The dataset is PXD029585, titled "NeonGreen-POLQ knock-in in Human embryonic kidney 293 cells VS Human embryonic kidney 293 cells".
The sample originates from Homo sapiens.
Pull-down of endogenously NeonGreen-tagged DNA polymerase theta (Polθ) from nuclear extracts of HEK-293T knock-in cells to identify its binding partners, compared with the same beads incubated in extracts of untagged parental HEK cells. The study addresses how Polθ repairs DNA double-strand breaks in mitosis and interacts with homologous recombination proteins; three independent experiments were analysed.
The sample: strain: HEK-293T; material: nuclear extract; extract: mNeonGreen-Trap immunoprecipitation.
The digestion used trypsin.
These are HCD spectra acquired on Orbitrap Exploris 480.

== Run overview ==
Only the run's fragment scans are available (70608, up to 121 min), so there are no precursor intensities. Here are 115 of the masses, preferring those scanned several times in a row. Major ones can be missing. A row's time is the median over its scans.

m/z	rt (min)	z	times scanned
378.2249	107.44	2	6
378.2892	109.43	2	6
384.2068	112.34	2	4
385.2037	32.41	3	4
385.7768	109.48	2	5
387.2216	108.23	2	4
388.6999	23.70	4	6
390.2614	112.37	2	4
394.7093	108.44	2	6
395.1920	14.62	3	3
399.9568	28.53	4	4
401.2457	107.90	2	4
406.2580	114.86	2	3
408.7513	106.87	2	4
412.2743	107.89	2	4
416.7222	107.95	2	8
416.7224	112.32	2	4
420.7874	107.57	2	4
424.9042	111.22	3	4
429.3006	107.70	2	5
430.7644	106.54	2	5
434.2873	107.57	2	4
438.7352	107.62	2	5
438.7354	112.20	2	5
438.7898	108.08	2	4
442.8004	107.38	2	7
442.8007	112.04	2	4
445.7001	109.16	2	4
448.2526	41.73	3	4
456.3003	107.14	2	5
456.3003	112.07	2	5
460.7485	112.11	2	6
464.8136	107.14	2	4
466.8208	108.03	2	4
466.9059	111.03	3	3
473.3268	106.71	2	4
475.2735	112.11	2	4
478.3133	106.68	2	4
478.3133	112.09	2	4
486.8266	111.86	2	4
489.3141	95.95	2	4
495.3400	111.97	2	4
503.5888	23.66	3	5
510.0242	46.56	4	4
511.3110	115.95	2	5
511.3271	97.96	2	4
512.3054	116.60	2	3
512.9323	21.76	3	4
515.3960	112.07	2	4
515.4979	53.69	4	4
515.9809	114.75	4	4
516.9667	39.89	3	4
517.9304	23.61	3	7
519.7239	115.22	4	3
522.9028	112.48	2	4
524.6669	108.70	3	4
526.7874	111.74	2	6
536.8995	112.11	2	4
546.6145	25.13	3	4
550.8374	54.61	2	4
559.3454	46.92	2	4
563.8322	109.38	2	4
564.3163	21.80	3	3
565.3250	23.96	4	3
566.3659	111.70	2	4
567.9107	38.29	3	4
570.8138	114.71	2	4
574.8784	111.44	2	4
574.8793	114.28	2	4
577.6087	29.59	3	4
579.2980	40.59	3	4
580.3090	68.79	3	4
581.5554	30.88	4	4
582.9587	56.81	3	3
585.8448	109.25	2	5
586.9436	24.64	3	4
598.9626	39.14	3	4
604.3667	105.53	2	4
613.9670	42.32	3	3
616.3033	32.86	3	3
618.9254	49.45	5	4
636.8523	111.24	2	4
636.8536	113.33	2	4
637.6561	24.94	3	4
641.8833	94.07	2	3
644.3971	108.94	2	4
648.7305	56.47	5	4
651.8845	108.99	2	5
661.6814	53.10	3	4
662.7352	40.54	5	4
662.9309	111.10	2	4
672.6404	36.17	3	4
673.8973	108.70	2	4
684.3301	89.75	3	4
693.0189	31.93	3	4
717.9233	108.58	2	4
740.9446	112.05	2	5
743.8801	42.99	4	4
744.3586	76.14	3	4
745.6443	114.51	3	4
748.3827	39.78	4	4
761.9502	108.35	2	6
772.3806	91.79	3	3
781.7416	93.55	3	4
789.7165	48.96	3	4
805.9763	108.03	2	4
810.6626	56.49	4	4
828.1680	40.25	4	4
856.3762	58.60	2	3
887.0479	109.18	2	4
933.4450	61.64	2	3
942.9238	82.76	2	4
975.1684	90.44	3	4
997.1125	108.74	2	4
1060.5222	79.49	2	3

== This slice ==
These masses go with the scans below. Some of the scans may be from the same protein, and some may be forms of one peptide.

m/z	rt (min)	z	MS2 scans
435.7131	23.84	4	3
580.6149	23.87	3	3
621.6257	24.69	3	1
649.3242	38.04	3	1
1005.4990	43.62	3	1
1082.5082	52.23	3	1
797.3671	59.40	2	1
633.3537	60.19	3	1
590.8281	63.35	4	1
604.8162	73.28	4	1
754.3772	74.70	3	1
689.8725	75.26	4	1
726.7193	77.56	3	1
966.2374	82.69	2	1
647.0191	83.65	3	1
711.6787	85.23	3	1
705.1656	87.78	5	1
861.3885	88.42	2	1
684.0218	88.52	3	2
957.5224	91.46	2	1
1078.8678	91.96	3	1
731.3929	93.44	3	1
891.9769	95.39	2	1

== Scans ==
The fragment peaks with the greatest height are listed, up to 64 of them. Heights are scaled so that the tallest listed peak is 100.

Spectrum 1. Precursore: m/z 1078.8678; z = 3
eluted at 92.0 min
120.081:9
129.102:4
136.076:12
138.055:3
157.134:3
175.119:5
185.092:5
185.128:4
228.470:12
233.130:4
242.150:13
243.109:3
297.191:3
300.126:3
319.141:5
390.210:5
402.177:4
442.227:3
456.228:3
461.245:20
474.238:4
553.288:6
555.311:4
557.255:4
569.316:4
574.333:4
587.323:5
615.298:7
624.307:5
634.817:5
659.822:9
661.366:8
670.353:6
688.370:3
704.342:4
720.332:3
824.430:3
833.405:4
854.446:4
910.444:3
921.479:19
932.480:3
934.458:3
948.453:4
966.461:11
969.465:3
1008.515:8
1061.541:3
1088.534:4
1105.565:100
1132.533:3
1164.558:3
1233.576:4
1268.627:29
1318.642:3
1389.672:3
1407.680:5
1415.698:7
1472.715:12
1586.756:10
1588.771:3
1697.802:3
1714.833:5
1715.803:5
Annotated peaks: 175.119 y1+, 390.210 y3+, 461.245 y4+, 574.333 y5+, 661.366 y6+, 824.430 y7+, 921.479 y8+, 1008.515 y9+, 1105.565 y10+, 553.288 y10++, 1268.627 y11+, 634.817 y11++, 1415.698 y12+, 1472.715 y13+, 1586.756 y14+, 1714.833 y15+, 185.128 b2+, 242.150 b3+, 474.238 b5+, 587.323 b6+, 688.370 b7+, 966.461 b9+, 1164.558 b11+, 1407.680 b14+, 1088.534 y10-NH3+, 1697.802 y15-NH3+, 456.228 b5-H2O+, 569.316 b6-H2O+, 670.353 b7-H2O+, 948.453 b9-H2O+, 1318.642 b13-H2O+, 1389.672 b14-H2O+, 157.134 a2+, 185.092 internal PS, 243.109 internal QN, 319.141 internal NGF, 442.227 internal PTTAA, 555.311 internal PTTAAI, 120.081 F immonium, 136.076 Y immonium
Proposed peptide: LAGMTLTYDPTTAAIQNGFYPSPYSIATNR (firm)

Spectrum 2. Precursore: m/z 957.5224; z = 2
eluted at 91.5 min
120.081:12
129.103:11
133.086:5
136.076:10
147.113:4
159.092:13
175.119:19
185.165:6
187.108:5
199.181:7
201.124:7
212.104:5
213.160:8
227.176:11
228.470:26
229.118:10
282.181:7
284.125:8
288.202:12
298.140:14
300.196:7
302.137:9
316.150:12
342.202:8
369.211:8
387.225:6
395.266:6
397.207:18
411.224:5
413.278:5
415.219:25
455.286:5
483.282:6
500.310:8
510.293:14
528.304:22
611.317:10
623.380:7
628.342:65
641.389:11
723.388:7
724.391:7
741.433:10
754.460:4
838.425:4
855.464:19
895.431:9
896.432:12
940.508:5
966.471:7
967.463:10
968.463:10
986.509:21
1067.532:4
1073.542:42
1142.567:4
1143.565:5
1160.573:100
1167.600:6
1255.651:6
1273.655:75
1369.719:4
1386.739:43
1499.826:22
Annotated peaks: 175.119 y1+, 288.202 y2+, 628.342 y6+, 855.464 y8+, 986.509 y9+, 1073.542 y10+, 1160.573 y11+, 1273.655 y12+, 1386.739 y13+, 1499.826 y14+, 229.118 b2+, 316.150 b3+, 415.219 b4+, 528.304 b5+, 641.389 b6+, 611.317 y6-NH3+, 1142.567 y11-H2O+, 1255.651 y12-H2O+, 1369.719 y13-NH3+, 298.140 b3-H2O+, 397.207 b4-H2O+, 510.293 b5-H2O+, 623.380 b6-H2O+, 201.124 a2+, 387.225 a4+, 500.310 a5+, 185.165 internal VL-CO, 187.108 internal SV, 199.181 internal LL-CO, 212.104 internal PGG, 213.160 internal VL, 227.176 internal LL, 284.125 internal DSV-H2O, 302.137 internal DSV, 413.278 internal SVLL, 1143.565 y11-H2O+ isotope
Proposed peptide: LDSVLLLSSMNLPGGELR (firm)

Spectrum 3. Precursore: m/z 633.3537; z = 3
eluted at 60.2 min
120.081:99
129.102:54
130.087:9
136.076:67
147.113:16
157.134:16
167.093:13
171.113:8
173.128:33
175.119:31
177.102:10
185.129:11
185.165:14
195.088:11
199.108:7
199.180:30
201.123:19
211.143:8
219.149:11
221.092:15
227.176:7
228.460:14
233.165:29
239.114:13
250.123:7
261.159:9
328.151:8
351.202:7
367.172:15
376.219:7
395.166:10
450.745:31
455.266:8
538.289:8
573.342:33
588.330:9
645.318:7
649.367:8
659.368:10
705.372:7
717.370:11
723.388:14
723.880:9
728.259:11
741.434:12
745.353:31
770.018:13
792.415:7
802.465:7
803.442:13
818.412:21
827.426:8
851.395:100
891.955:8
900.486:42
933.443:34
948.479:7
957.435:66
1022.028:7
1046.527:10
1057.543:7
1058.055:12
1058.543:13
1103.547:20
Annotated peaks: 147.113 y1+, 250.123 y2+, 573.342 y5+, 803.442 y7+, 900.486 y8+, 450.745 y8++, 1058.543 y10+, 261.159 b2+, 741.434 b7+, 129.102 y1-H2O+, 130.087 y1-NH3+, 455.266 b9-H2O++, 233.165 a2+, 328.151 internal PTE, 351.202 internal PPGV, 538.289 internal PTEPL, 120.081 F immonium
Proposed peptide: FIKTPPGVSAPTEPLLCK (good)

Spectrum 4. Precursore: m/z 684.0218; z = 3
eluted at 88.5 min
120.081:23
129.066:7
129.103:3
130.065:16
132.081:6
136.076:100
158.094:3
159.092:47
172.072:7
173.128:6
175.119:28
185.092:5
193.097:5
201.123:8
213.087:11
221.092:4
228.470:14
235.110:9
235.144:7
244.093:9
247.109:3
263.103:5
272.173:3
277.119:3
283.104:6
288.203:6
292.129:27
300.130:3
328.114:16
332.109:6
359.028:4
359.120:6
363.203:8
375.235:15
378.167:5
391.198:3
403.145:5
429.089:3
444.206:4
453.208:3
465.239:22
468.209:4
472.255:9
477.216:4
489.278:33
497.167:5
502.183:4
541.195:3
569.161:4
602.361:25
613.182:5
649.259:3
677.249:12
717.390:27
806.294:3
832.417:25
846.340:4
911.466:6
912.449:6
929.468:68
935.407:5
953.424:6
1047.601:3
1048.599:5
Annotated peaks: 201.123 b2+, 129.103 y1-H2O+, 173.128 a2+, 120.081 F immonium
Proposed peptide: SLSFSEVFVPDLVNGPTNK (tentative)

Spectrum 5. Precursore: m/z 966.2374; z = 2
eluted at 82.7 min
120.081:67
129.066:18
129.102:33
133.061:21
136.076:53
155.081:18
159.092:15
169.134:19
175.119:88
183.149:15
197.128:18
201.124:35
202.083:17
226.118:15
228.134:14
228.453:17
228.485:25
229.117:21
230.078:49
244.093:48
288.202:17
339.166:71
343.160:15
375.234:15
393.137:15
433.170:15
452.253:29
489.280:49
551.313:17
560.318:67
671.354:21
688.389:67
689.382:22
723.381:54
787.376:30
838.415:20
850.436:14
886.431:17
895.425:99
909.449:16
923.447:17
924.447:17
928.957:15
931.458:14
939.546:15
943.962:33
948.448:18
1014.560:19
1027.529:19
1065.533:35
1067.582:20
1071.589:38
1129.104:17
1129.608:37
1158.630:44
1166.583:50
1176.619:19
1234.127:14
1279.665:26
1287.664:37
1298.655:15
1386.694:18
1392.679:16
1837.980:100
Annotated peaks: no ion series assigned
Proposed peptide: no reliable match

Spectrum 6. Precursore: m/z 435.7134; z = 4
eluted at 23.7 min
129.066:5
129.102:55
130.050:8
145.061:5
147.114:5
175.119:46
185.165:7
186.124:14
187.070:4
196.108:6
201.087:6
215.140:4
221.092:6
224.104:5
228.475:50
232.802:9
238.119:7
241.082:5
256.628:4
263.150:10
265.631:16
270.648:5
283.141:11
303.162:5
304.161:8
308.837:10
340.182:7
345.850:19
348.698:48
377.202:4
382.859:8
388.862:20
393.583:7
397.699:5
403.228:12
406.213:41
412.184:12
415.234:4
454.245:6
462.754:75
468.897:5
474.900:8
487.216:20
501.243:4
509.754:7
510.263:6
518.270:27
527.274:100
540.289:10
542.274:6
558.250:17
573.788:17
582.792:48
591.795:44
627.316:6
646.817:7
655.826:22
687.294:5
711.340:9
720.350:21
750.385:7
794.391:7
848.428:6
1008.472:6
Annotated peaks: 175.119 y1+, 304.161 y2+, 403.228 y3+, 540.289 y4+, 270.648 y4++, 348.698 y5++, 232.802 y5+++, 406.213 y6++, 462.754 y7++, 308.837 y7+++, 527.274 y8++, 591.795 y9++, 627.316 y10++, 655.826 y11++, 720.350 y12++, 542.274 y14+++, 487.216 b5+, 558.250 b6+, 687.294 b7+, 340.182 y5-NH3++, 794.391 y6-NH3+, 397.699 y6-NH3++, 454.245 y7-NH3++, 518.270 y8-H2O++, 582.792 y9-H2O++, 646.817 y11-H2O++, 711.340 y12-H2O++, 283.141 b3-H2O+, 412.184 b4-H2O+, 145.061 a2+, 129.066 internal GA, 186.124 internal GK, 187.070 internal EG, 201.087 internal AE
Proposed peptide: DGKEGAEEIDRHVER (firm)

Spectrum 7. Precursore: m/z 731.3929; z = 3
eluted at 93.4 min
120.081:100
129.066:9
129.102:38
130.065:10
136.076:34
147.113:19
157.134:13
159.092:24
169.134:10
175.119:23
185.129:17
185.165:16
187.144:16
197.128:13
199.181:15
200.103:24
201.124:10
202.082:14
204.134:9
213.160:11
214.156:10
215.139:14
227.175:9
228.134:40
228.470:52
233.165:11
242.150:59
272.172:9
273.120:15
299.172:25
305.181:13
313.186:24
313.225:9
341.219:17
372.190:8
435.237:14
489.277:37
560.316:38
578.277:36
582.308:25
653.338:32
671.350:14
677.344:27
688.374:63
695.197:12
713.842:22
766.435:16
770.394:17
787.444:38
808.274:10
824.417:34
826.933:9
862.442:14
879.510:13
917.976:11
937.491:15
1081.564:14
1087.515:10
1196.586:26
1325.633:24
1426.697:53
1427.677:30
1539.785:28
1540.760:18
Annotated peaks: 147.113 y1+, 435.237 y4+, 582.308 y5+, 653.338 y6+, 766.435 y7+, 879.510 y8+, 1081.564 y10+, 1196.586 y11+, 1325.633 y12+, 1426.697 y13+, 713.842 y13++, 1539.785 y14+, 770.394 y14++, 826.933 y15++, 862.442 y16++, 129.066 b2+, 242.150 b3+, 341.219 b4+, 129.102 y1-H2O+, 917.976 y17-NH3++, 214.156 a3+, 313.225 a4+, 299.172 internal VQA, 313.186 internal QAI, 120.081 F immonium
Proposed peptide: AGIVQAIITEDSDLLAFGCKK (firm)

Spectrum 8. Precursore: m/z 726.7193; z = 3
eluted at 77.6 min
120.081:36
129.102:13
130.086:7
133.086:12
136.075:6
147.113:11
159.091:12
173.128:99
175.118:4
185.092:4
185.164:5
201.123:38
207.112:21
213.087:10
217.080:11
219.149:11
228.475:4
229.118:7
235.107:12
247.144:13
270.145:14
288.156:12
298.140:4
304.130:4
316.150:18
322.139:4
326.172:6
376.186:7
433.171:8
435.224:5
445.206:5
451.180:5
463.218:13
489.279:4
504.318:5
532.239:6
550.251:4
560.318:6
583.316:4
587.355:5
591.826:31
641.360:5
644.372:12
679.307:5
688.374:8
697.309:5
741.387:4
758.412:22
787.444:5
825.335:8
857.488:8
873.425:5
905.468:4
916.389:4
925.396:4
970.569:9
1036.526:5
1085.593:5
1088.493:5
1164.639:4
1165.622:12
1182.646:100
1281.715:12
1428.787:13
Annotated peaks: 147.113 y1+, 587.355 y5+, 644.372 y6+, 758.412 y7+, 857.488 y8+, 970.569 y9+, 1085.593 y10+, 1182.646 y11+, 591.826 y11++, 1281.715 y12+, 641.360 y12++, 1428.787 y13+, 201.123 b2+, 288.156 b3+, 435.224 b4+, 129.102 y1-H2O+, 130.086 y1-NH3+, 741.387 y7-NH3+, 1164.639 y11-H2O+, 1165.622 y11-NH3+, 583.316 y11-NH3++, 270.145 b3-H2O+, 173.128 a2+, 185.092 internal PD-CO, 207.112 internal SF-CO, 213.087 internal PD, 217.080 internal SE, 219.149 internal VF-CO, 229.118 internal EV, 235.107 internal SF, 247.144 internal VF, 298.140 internal SEV-H2O, 304.130 internal SFS-H2O, 316.150 internal SEV, 322.139 internal SFS, 326.172 internal PDL, 376.186 internal EVF, 451.180 internal SFSE, 463.218 internal FSEV, 120.081 F immonium
Proposed peptide: SLSFSEVFVPDLVNGPTNKK (firm)

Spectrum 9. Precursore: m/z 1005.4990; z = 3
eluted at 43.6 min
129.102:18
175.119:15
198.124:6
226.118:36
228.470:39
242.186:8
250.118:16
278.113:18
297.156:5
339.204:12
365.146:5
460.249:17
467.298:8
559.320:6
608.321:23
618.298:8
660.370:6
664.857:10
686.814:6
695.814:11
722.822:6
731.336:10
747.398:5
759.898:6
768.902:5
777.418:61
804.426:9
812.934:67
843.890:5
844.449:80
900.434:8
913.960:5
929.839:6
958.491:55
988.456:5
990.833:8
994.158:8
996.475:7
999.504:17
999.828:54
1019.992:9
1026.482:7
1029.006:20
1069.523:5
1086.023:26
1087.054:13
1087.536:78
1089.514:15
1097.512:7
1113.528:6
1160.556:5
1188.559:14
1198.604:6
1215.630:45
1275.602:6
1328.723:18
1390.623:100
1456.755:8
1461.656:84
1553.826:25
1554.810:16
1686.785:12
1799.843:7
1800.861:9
Annotated peaks: 175.119 y1+, 460.249 y4+, 559.320 y5+, 660.370 y6+, 747.398 y7+, 844.449 y8+, 958.491 y9+, 1087.536 y10+, 1215.630 y11+, 608.321 y11++, 1328.723 y12+, 664.857 y12++, 1456.755 y13+, 1553.826 y14+, 777.418 y14++, 812.934 y15++, 913.960 y17++, 278.113 b2+, 365.146 b3+, 618.298 b5+, 988.456 b9+, 1089.514 b10+, 1188.559 b11+, 1275.602 b12+, 1390.623 b13+, 695.814 b13++, 1461.656 b14+, 731.336 b14++, 1686.785 b16+, 843.890 b16++, 1799.843 b17+, 900.434 b17++, 1029.006 b19++, 1086.023 b20++, 1069.523 y10-H2O+, 1198.604 y11-NH3+, 768.902 y14-NH3++, 804.426 y15-NH3++, 686.814 b13-H2O++, 722.822 b14-NH3++, 1019.992 b19-H2O++, 250.118 a2+, 999.504 prec-H2O+++, 999.828 prec-NH3+++, 198.124 internal PQ-CO, 226.118 internal PQ, 242.186 internal LK, 297.156 internal APQ, 339.204 internal PQL, 467.298 internal PQLK
Proposed peptide: NYSPRPESGTVSDAPQLKENPSTVGVER (firm)

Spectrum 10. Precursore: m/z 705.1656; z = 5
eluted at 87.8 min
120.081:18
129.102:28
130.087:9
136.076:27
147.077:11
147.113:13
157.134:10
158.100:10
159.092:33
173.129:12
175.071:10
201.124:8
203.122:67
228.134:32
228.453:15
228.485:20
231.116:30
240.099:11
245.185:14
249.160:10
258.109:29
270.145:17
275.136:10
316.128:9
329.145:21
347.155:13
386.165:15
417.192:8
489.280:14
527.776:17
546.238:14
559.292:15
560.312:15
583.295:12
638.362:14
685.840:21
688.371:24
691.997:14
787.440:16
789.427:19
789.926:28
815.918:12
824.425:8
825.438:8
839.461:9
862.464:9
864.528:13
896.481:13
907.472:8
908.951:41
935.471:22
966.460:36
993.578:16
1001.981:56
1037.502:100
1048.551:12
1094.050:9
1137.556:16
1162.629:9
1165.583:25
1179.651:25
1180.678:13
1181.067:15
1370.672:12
Annotated peaks: 147.113 y1+, 559.292 y4+, 228.134 b2+, 129.102 y1-H2O+, 130.087 y1-NH3+, 120.081 F immonium, 136.076 Y immonium, 159.092 W immonium
Proposed peptide: VQLYELKTYHEVVDEIYFKVTHVEPWEK (tentative)
Likely interfering peptide: MVWEILHQQLL (2+, m/z 705.38): 231.116 b2+, 245.185 y2+, 417.192 b3+, 546.238 b4+, 638.362 y5+, 864.528 y7+, 993.578 y8+, 1165.583 b9+, 1179.651 y9+

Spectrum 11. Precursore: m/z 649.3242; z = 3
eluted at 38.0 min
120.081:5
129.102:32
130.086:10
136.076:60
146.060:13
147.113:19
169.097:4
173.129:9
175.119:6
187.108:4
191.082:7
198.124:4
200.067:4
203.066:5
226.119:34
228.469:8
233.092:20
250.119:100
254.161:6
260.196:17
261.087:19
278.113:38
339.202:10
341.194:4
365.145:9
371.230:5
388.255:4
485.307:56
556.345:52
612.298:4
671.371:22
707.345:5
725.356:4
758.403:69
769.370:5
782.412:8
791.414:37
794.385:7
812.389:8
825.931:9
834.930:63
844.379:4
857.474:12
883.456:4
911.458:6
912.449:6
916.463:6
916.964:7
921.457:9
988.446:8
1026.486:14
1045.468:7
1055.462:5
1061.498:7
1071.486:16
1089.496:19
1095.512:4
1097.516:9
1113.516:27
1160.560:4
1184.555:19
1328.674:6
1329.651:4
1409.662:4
Against scan 9, this peptide measures about 1068.52 Da lighter. Recurring here: scan 9's b2+, b3+, b9+ and b10+. Moved by the same mass: that scan's y12+ to 260.196 (y2+ here), y14+ to 485.307 (y4+ here).
Annotated peaks: 147.113 y1+, 260.196 y2+, 388.255 y3+, 485.307 y4+, 556.345 y5+, 671.371 y6+, 758.403 y7+, 857.474 y8+, 1328.674 y13+, 791.414 y15++, 834.930 y16++, 916.463 y17++, 278.113 b2+, 365.145 b3+, 988.446 b9+, 1089.496 b10+, 129.102 y1-H2O+, 130.086 y1-NH3+, 371.230 y3-NH3+, 782.412 y15-H2O++, 825.931 y16-H2O++, 261.087 b2-NH3+, 1071.486 b10-H2O+, 250.119 a2+, 1061.498 a10+, 169.097 internal AP, 187.108 internal VS, 198.124 internal PQ-CO, 203.066 internal SD, 226.119 internal PQ, 254.161 internal PR, 339.202 internal PQL, 341.194 internal SPR, 136.076 Y immonium, 916.964 y17++ isotope
Proposed peptide: NYSPRPESGTVSDAPQLK (firm)

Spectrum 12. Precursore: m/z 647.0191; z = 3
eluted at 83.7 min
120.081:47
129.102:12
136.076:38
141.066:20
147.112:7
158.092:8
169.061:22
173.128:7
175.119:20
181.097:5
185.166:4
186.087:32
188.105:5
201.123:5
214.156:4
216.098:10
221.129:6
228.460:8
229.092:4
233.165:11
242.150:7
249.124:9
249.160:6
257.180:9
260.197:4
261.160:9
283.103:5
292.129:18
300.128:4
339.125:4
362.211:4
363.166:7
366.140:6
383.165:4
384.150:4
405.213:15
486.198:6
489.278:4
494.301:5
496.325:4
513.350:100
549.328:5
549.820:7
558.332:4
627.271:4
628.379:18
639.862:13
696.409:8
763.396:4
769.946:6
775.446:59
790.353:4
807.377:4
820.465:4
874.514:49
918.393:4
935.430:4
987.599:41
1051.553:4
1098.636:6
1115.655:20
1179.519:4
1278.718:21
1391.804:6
Annotated peaks: 175.119 y1+, 513.350 y4+, 257.180 y4++, 628.379 y5+, 775.446 y6+, 874.514 y7+, 987.599 y8+, 494.301 y8++, 1115.655 y9+, 558.332 y9++, 1278.718 y10+, 639.862 y10++, 1391.804 y11+, 696.409 y11++, 769.946 y12++, 820.465 y13++, 186.087 b2+, 300.128 b3+, 496.325 y4-NH3+, 1098.636 y9-NH3+, 549.328 y9-H2O++, 549.820 y9-NH3++, 169.061 b2-NH3+, 283.103 b3-NH3+, 383.165 b4-H2O+, 384.150 b4-NH3+, 935.430 b8-NH3+, 158.092 a2+, 188.105 internal NT-CO, 214.156 internal QL-CO, 216.098 internal NT, 221.129 internal TF-CO, 229.092 internal NN, 233.165 internal FL-CO, 242.150 internal QL, 249.124 internal TF, 261.160 internal FL, 292.129 internal YQ, 363.166 internal NTF, 405.213 internal LYQ, 120.081 F immonium, 136.076 Y immonium
Proposed peptide: ANNTFLYQLVFDPIKR (firm)

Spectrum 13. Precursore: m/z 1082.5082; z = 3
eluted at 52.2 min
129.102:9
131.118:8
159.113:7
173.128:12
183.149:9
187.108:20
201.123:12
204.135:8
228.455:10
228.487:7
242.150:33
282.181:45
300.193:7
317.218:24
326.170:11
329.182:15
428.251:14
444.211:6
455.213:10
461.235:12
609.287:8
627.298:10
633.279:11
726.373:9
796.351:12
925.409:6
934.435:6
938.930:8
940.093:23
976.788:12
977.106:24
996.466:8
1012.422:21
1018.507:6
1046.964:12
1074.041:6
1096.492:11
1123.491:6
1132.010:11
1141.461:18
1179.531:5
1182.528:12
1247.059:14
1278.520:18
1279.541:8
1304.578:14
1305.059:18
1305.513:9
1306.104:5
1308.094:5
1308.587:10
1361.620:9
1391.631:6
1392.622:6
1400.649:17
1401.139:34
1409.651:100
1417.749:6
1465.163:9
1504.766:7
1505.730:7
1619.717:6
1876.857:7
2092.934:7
Annotated peaks: 204.135 y2+, 461.235 y4+, 633.279 y6+, 796.351 y7+, 1012.422 y9+, 1141.461 y10+, 1278.520 y11+, 1391.631 y12+, 1619.717 y14+, 1876.857 y16+, 938.930 y16++, 2092.934 y18+, 1046.964 y18++, 1096.492 y19++, 1132.010 y20++, 1182.528 y21++, 1247.059 y22++, 1304.578 y23++, 1409.651 y25++, 187.108 b2+, 300.193 b3+, 428.251 b4+, 129.102 y1-H2O+, 444.211 y4-NH3+, 1123.491 y20-NH3++, 1400.649 y25-H2O++, 1401.139 y25-NH3++, 1465.163 y26-NH3++, 282.181 b3-H2O+, 159.113 a2+, 173.128 internal SI-CO, 201.123 internal SI, 242.150 internal IQ, 326.170 internal PLD, 329.182 internal SIQ, 455.213 internal PLDE, 627.298 internal PLDETA
Proposed peptide: VSIQPLDETAVTDKENNLHESEYGDQEGK (firm)

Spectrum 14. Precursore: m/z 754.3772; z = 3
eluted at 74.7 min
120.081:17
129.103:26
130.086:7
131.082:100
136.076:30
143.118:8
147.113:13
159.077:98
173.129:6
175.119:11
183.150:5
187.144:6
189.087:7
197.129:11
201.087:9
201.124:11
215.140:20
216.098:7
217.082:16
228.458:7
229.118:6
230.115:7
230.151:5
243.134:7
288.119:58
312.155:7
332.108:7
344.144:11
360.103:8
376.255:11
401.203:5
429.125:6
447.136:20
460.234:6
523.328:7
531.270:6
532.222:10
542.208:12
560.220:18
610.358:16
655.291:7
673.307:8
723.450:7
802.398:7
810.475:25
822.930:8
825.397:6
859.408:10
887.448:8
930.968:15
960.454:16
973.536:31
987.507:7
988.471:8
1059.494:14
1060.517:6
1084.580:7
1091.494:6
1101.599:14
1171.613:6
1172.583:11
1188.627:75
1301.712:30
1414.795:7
Annotated peaks: 147.113 y1+, 376.255 y3+, 523.328 y4+, 610.358 y5+, 723.450 y6+, 810.475 y7+, 973.536 y8+, 1101.599 y9+, 1188.627 y10+, 1301.712 y11+, 1414.795 y12+, 822.930 y14++, 887.448 y15++, 930.968 y16++, 987.507 y17++, 159.077 b2+, 288.119 b3+, 401.203 b4+, 129.103 y1-H2O+, 130.086 y1-NH3+, 1084.580 y9-NH3+, 1171.613 y10-NH3+, 131.082 a2+, 173.129 internal LS-CO, 189.087 internal SE-CO, 201.087 internal AE, 201.124 internal LS, 215.140 internal EL-CO, 216.098 internal SQ, 217.082 internal SE, 229.118 internal DL, 230.151 internal TK, 243.134 internal EL, 332.108 internal SED, 344.144 internal DDL, 360.103 internal EDD, 447.136 internal SEDD, 120.081 F immonium, 136.076 Y immonium
Proposed peptide: SAELSEDDLLSQYSLSFTKK (firm)

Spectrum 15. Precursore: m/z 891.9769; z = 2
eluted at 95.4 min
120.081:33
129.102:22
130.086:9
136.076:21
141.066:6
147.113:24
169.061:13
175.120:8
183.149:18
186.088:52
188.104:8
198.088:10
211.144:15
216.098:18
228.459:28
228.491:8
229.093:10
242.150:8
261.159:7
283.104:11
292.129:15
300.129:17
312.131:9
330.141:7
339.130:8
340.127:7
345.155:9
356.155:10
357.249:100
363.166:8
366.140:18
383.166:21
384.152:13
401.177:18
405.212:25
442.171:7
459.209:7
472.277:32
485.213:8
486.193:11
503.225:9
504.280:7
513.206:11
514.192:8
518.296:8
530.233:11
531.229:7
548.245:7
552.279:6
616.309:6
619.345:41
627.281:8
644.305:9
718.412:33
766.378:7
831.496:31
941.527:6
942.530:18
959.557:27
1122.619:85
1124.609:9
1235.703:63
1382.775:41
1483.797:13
Compared with scan 12, the neutral mass is about 156.10 Da lighter. Shared peaks include that scan's b2+ and b3+. Moved by the same mass: that scan's y4+ to 357.249 (y3+ here), y5+ to 472.277 (y4+ here), y6+ to 619.345 (y5+ here), y7+ to 718.412 (y6+ here), y8+ to 831.496 (y7+ here).
Annotated peaks: 147.113 y1+, 357.249 y3+, 472.277 y4+, 619.345 y5+, 718.412 y6+, 831.496 y7+, 959.557 y8+, 1122.619 y9+, 1235.703 y10+, 1382.775 y11+, 186.088 b2+, 300.129 b3+, 401.177 b4+, 548.245 b5+, 129.102 y1-H2O+, 130.086 y1-NH3+, 942.530 y8-NH3+, 169.061 b2-NH3+, 283.104 b3-NH3+, 383.166 b4-H2O+, 384.152 b4-NH3+, 530.233 b5-H2O+, 644.305 b6-NH3+, 183.149 internal PI-CO, 188.104 internal NT-CO, 198.088 internal NT-H2O, 211.144 internal PI, 216.098 internal NT, 229.093 internal NN, 242.150 internal QL, 261.159 internal FL, 292.129 internal YQ, 312.131 internal NNT-H2O, 330.141 internal NNT, 345.155 internal NTF-H2O, 363.166 internal NTF, 405.212 internal LYQ, 504.280 internal YQLV, 518.296 internal LYQL, 552.279 internal FLYQ, 120.081 F immonium, 136.076 Y immonium
Proposed peptide: ANNTFLYQLVFDPIK (firm)

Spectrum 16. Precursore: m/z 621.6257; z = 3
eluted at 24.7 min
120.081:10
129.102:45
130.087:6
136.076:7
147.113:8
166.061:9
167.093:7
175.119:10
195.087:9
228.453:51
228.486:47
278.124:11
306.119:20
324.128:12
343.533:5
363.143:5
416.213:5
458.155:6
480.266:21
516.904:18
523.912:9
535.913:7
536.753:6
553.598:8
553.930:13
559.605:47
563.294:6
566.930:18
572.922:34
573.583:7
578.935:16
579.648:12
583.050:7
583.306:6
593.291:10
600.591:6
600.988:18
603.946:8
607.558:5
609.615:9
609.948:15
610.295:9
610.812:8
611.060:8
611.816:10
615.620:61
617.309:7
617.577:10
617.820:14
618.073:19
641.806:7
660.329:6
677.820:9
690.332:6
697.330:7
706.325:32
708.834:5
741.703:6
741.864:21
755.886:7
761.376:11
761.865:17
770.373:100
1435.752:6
Annotated peaks: 147.113 y1+, 480.266 y7++, 741.864 y12++, 770.373 y13++, 559.605 y14+++, 324.128 b3+, 129.102 y1-H2O+, 130.087 y1-NH3+, 761.865 y13-NH3++, 306.119 b3-H2O+, 363.143 b4-H2O+, 615.620 prec-H2O+++, 120.081 F immonium
Proposed peptide: EGHGSSSFDRELEREK (good)

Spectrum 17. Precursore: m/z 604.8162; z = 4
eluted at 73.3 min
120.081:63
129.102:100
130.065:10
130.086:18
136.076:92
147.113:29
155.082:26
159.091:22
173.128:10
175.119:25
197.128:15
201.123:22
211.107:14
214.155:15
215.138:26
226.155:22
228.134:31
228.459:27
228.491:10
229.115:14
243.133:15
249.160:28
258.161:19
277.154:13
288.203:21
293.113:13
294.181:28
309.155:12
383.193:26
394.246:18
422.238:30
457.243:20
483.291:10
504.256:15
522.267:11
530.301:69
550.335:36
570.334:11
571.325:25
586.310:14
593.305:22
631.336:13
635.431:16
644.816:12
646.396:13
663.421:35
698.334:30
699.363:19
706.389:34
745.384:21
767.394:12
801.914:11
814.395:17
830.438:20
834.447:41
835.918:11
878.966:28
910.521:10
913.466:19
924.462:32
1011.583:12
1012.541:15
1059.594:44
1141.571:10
Annotated peaks: 147.113 y1+, 294.181 y2+, 457.243 y3+, 570.334 y4+, 699.363 y5+, 814.395 y6+, 913.466 y7+, 1012.541 y8+, 1141.571 y9+, 835.918 y13++, 228.134 b2+, 801.914 b13++, 129.102 y1-H2O+, 130.086 y1-NH3+, 277.154 y2-NH3+, 211.107 b2-NH3+, 120.081 F immonium, 136.076 Y immonium
Proposed peptide: VQLYELKTYHEVVDEIYFK (firm)
Likely interfering peptide: KLPPGGIPGIDLSDPKQLAEFAR (4+, m/z 605.59): 175.119 y1+, 522.267 y4+, 550.335 b6+, 593.305 y5+, 663.421 b7+, 706.389 y6+, 834.447 y7+, 1059.594 y9+

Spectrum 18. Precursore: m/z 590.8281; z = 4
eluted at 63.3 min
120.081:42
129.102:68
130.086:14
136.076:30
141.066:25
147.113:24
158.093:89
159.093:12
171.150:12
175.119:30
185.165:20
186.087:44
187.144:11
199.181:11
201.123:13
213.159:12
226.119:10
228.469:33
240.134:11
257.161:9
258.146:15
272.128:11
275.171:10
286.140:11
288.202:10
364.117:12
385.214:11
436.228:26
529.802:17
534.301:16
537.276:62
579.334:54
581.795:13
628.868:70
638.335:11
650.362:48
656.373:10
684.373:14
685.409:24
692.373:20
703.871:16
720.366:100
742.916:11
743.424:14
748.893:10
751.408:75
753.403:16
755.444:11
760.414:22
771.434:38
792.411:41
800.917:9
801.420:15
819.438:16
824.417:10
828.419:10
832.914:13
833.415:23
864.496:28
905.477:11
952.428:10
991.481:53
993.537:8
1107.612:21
Annotated peaks: 147.113 y1+, 275.171 y2+, 529.802 y9++, 579.334 y10++, 628.868 y11++, 685.409 y12++, 742.916 y13++, 771.434 y14++, 534.301 b4+, 720.366 b6+, 819.438 b7+, 991.481 b9+, 129.102 y1-H2O+, 130.086 y1-NH3+, 257.161 y2-H2O+, 258.146 y2-NH3+, 801.420 b7-H2O+, 692.373 a6+, 286.140 internal GEV, 136.076 Y immonium, 743.424 y13++ isotope
Proposed peptide: TRYIGEVGDIVVGRITEVQQK (firm)
Likely interfering peptide: NASEM(ox)IDKLTLTFNR (3+, m/z 590.30): 175.119 y1+, 186.087 b2+, 436.228 y3+, 537.276 y4+, 650.362 y5+, 751.408 y6+, 864.496 y7+, 1107.612 y9+

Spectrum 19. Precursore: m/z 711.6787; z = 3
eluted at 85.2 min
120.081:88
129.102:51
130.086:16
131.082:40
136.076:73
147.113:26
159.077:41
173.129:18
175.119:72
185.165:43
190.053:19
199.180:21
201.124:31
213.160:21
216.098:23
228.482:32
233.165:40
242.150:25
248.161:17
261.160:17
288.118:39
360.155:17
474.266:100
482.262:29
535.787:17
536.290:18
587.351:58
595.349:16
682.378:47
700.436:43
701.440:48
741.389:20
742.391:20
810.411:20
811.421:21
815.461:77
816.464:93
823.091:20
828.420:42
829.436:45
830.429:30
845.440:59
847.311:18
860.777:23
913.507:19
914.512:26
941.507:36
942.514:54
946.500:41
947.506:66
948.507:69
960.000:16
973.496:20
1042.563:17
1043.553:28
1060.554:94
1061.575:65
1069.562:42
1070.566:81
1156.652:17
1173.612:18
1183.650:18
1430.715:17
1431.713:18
Against scan 14, this peptide measures about 128.10 Da lighter. Recurring here: that scan's b2+, b3+ and y1+. Shifted by that mass: that scan's y3+ to 248.161 (y2+ here), y5+ to 482.262 (y4+ here), y6+ to 595.349 (y5+ here), y7+ to 682.378 (y6+ here), y8+ to 845.440 (y7+ here).
Annotated peaks: 147.113 y1+, 248.161 y2+, 482.262 y4+, 595.349 y5+, 682.378 y6+, 845.440 y7+, 973.496 y8+, 1173.612 y10+, 159.077 b2+, 288.118 b3+, 129.102 y1-H2O+, 130.086 y1-NH3+, 828.420 y7-NH3+, 131.082 a2+, 120.081 F immonium, 136.076 Y immonium
Proposed peptide: SAELSEDDLLSQYSLSFTK (firm)

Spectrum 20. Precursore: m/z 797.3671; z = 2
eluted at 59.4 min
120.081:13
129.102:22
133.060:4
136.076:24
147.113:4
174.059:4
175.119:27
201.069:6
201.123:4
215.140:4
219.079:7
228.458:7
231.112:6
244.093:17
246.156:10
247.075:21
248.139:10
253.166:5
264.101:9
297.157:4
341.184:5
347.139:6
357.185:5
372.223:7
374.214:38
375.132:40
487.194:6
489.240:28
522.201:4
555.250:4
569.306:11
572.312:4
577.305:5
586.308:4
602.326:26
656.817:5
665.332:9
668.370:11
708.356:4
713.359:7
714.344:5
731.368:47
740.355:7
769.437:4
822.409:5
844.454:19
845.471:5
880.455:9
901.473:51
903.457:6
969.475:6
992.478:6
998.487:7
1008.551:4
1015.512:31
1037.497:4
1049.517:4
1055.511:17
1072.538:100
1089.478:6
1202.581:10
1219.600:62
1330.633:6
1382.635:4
Annotated peaks: 175.119 y1+, 246.156 y2+, 374.214 y3+, 489.240 y4+, 602.326 y5+, 731.368 y6+, 844.454 y7+, 901.473 y8+, 1015.512 y9+, 1072.538 y10+, 1219.600 y11+, 247.075 b2+, 375.132 b3+, 522.201 b4+, 357.185 y3-NH3+, 713.359 y6-H2O+, 714.344 y6-NH3+, 998.487 y9-NH3+, 1055.511 y10-NH3+, 1202.581 y11-NH3+, 1330.633 y12-NH3+, 665.332 y12-H2O++, 219.079 a2+, 347.139 a3+, 244.093 internal DQ, 120.081 F immonium
Proposed peptide: MDQFGNGLEIDQAR (firm)

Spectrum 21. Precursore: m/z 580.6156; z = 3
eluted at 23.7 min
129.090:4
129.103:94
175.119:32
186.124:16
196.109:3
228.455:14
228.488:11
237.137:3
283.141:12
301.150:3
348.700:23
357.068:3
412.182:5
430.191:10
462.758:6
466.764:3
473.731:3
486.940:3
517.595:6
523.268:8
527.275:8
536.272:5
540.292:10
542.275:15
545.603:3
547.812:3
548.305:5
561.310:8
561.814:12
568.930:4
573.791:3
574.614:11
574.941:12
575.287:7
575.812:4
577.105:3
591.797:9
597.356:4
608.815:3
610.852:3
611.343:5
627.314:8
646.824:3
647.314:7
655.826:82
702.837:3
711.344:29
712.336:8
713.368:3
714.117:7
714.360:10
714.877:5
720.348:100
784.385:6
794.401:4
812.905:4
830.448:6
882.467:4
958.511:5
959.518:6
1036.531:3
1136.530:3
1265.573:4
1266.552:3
Same neutral mass as scan 6, at another charge and at about the same time. The peaks in common include that scan's y5++, y7++, y8++, y9++, y10++, y11++, y12++ and y14+++.
Annotated peaks: 175.119 y1+, 540.292 y4+, 348.700 y5++, 462.758 y7++, 527.275 y8++, 591.797 y9++, 627.314 y10++, 655.826 y11++, 720.348 y12++, 784.385 y13++, 812.905 y14++, 542.275 y14+++, 301.150 b3+, 430.191 b4+, 523.268 y4-NH3+, 646.824 y11-H2O++, 647.314 y11-NH3++, 711.344 y12-H2O++, 283.141 b3-H2O+, 412.182 b4-H2O+, 574.614 prec-H2O+++, 574.941 prec-NH3+++, 186.124 internal GK, 237.137 internal HV
Proposed peptide: DGKEGAEEIDRHVER (firm)

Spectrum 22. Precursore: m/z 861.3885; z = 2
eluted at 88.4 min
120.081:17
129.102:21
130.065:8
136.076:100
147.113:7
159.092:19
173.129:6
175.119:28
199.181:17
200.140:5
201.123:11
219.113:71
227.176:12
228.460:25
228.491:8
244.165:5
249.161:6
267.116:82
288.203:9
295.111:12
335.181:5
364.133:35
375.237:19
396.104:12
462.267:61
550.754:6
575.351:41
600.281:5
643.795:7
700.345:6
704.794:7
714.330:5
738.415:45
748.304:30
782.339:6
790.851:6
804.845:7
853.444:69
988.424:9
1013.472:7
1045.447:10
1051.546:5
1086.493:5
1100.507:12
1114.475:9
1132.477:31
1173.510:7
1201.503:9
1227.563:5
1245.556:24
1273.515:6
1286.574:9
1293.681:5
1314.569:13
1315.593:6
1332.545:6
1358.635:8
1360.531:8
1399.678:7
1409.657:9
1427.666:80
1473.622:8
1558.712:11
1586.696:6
Annotated peaks: no ion series assigned
Proposed peptide: unidentified

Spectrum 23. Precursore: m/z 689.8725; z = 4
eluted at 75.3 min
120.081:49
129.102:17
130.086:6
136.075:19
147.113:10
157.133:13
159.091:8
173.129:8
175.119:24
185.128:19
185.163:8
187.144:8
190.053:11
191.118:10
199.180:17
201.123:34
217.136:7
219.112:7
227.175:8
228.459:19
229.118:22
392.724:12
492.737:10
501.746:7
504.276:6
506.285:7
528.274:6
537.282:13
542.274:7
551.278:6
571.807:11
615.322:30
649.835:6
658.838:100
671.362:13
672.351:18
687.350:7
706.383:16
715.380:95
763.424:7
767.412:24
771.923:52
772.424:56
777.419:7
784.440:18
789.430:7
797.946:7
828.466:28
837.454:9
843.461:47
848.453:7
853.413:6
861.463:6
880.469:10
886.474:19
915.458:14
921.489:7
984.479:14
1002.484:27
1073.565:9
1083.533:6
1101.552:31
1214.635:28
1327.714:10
Annotated peaks: 175.119 y1+, 784.440 y7+, 392.724 y7++, 506.285 y9++, 571.807 y10++, 615.322 y11++, 658.838 y12++, 715.380 y13++, 771.923 y14++, 828.466 y15++, 843.461 y23+++, 886.474 y24+++, 229.118 b2+, 687.350 b6+, 915.458 b8+, 1002.484 b9+, 501.746 b9++, 1101.552 b10+, 551.278 b10++, 1214.635 b11+, 1327.714 b12+, 861.463 b24+++, 767.412 y7-NH3+, 649.835 y12-H2O++, 706.383 y13-H2O++, 984.479 b9-H2O+, 492.737 b9-H2O++, 1083.533 b10-H2O+, 542.274 b10-H2O++, 201.123 a2+, 199.180 internal LL-CO, 227.175 internal LL, 772.424 y14++ isotope
Proposed peptide: VETNSRLDSVLLLSSMNLPGGELRR (firm)

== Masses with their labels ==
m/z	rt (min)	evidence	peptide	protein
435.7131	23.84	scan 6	DGKEGAEEIDRHVER	PRPF38B
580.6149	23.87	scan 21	DGKEGAEEIDRHVER	PRPF38B
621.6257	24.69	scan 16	EGHGSSSFDRELEREK	PRPF38B
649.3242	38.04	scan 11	NYSPRPESGTVSDAPQLK	EXO1
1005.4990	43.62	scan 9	NYSPRPESGTVSDAPQLKENPSTVGVER	EXO1
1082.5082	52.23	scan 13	VSIQPLDETAVTDKENNLHESEYGDQEGK	EXO1
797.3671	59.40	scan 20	MDQFGNGLEIDQAR	EXO1
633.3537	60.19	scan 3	FIKTPPGVSAPTEPLLCK	RBMS1
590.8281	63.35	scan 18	TRYIGEVGDIVVGRITEVQQK	EXOSC2
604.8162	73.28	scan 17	VQLYELKTYHEVVDEIYFK	PRPF38B
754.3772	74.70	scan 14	SAELSEDDLLSQYSLSFTKK	EXO1
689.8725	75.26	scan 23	VETNSRLDSVLLLSSMNLPGGELRR	EXOSC2
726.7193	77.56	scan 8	SLSFSEVFVPDLVNGPTNKK	EXO1
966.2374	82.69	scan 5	unknown	-
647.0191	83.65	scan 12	ANNTFLYQLVFDPIKR	EXO1
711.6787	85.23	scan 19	SAELSEDDLLSQYSLSFTK	EXO1
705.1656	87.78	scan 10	VQLYELKTYHEVVDEIYFKVTHVEPWEK (uncertain)	PRPF38B, if the peptide is right
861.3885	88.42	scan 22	unknown	-
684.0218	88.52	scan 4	SLSFSEVFVPDLVNGPTNK (only a guess)	EXO1, if the peptide is right
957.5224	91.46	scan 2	LDSVLLLSSMNLPGGELR	EXOSC2
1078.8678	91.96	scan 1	LAGMTLTYDPTTAAIQNGFYPSPYSIATNR	RBMS1
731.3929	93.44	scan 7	AGIVQAIITEDSDLLAFGCKK	EXO1
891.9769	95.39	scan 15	ANNTFLYQLVFDPIK	EXO1

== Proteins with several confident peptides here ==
- Scans 1 and 3: 2 peptides of RNA-binding motif, single-stranded-interacting protein 1 (RBMS1, P29558). These scans cover residues 205-222 and 252-281 of its 406 residues.
- Scans 2, 18 and 23: 3 peptides of Exosome complex component RRP4 (EXOSC2, Q13868). These scans cover residues 74-94 and 98-122 of its 293 residues.
- Scans 6, 16, 17 and 21: 3 peptides of Pre-mRNA-splicing factor 38B (PRPF38B, Q5VTL8). These scans cover residues 74-92, 243-257 and 284-299 of its 546 residues. Scan 10 may belong here too.
- Scans 7, 8, 9, 11, 12, 13, 14, 15, 19 and 20: 10 peptides of Exonuclease 1 (EXO1, Q9UQ84). These scans cover residues 161-181, 186-199, 278-293, 374-401, 422-441, 452-471 and 520-548 of its 846 residues. Scan 4 may belong here too.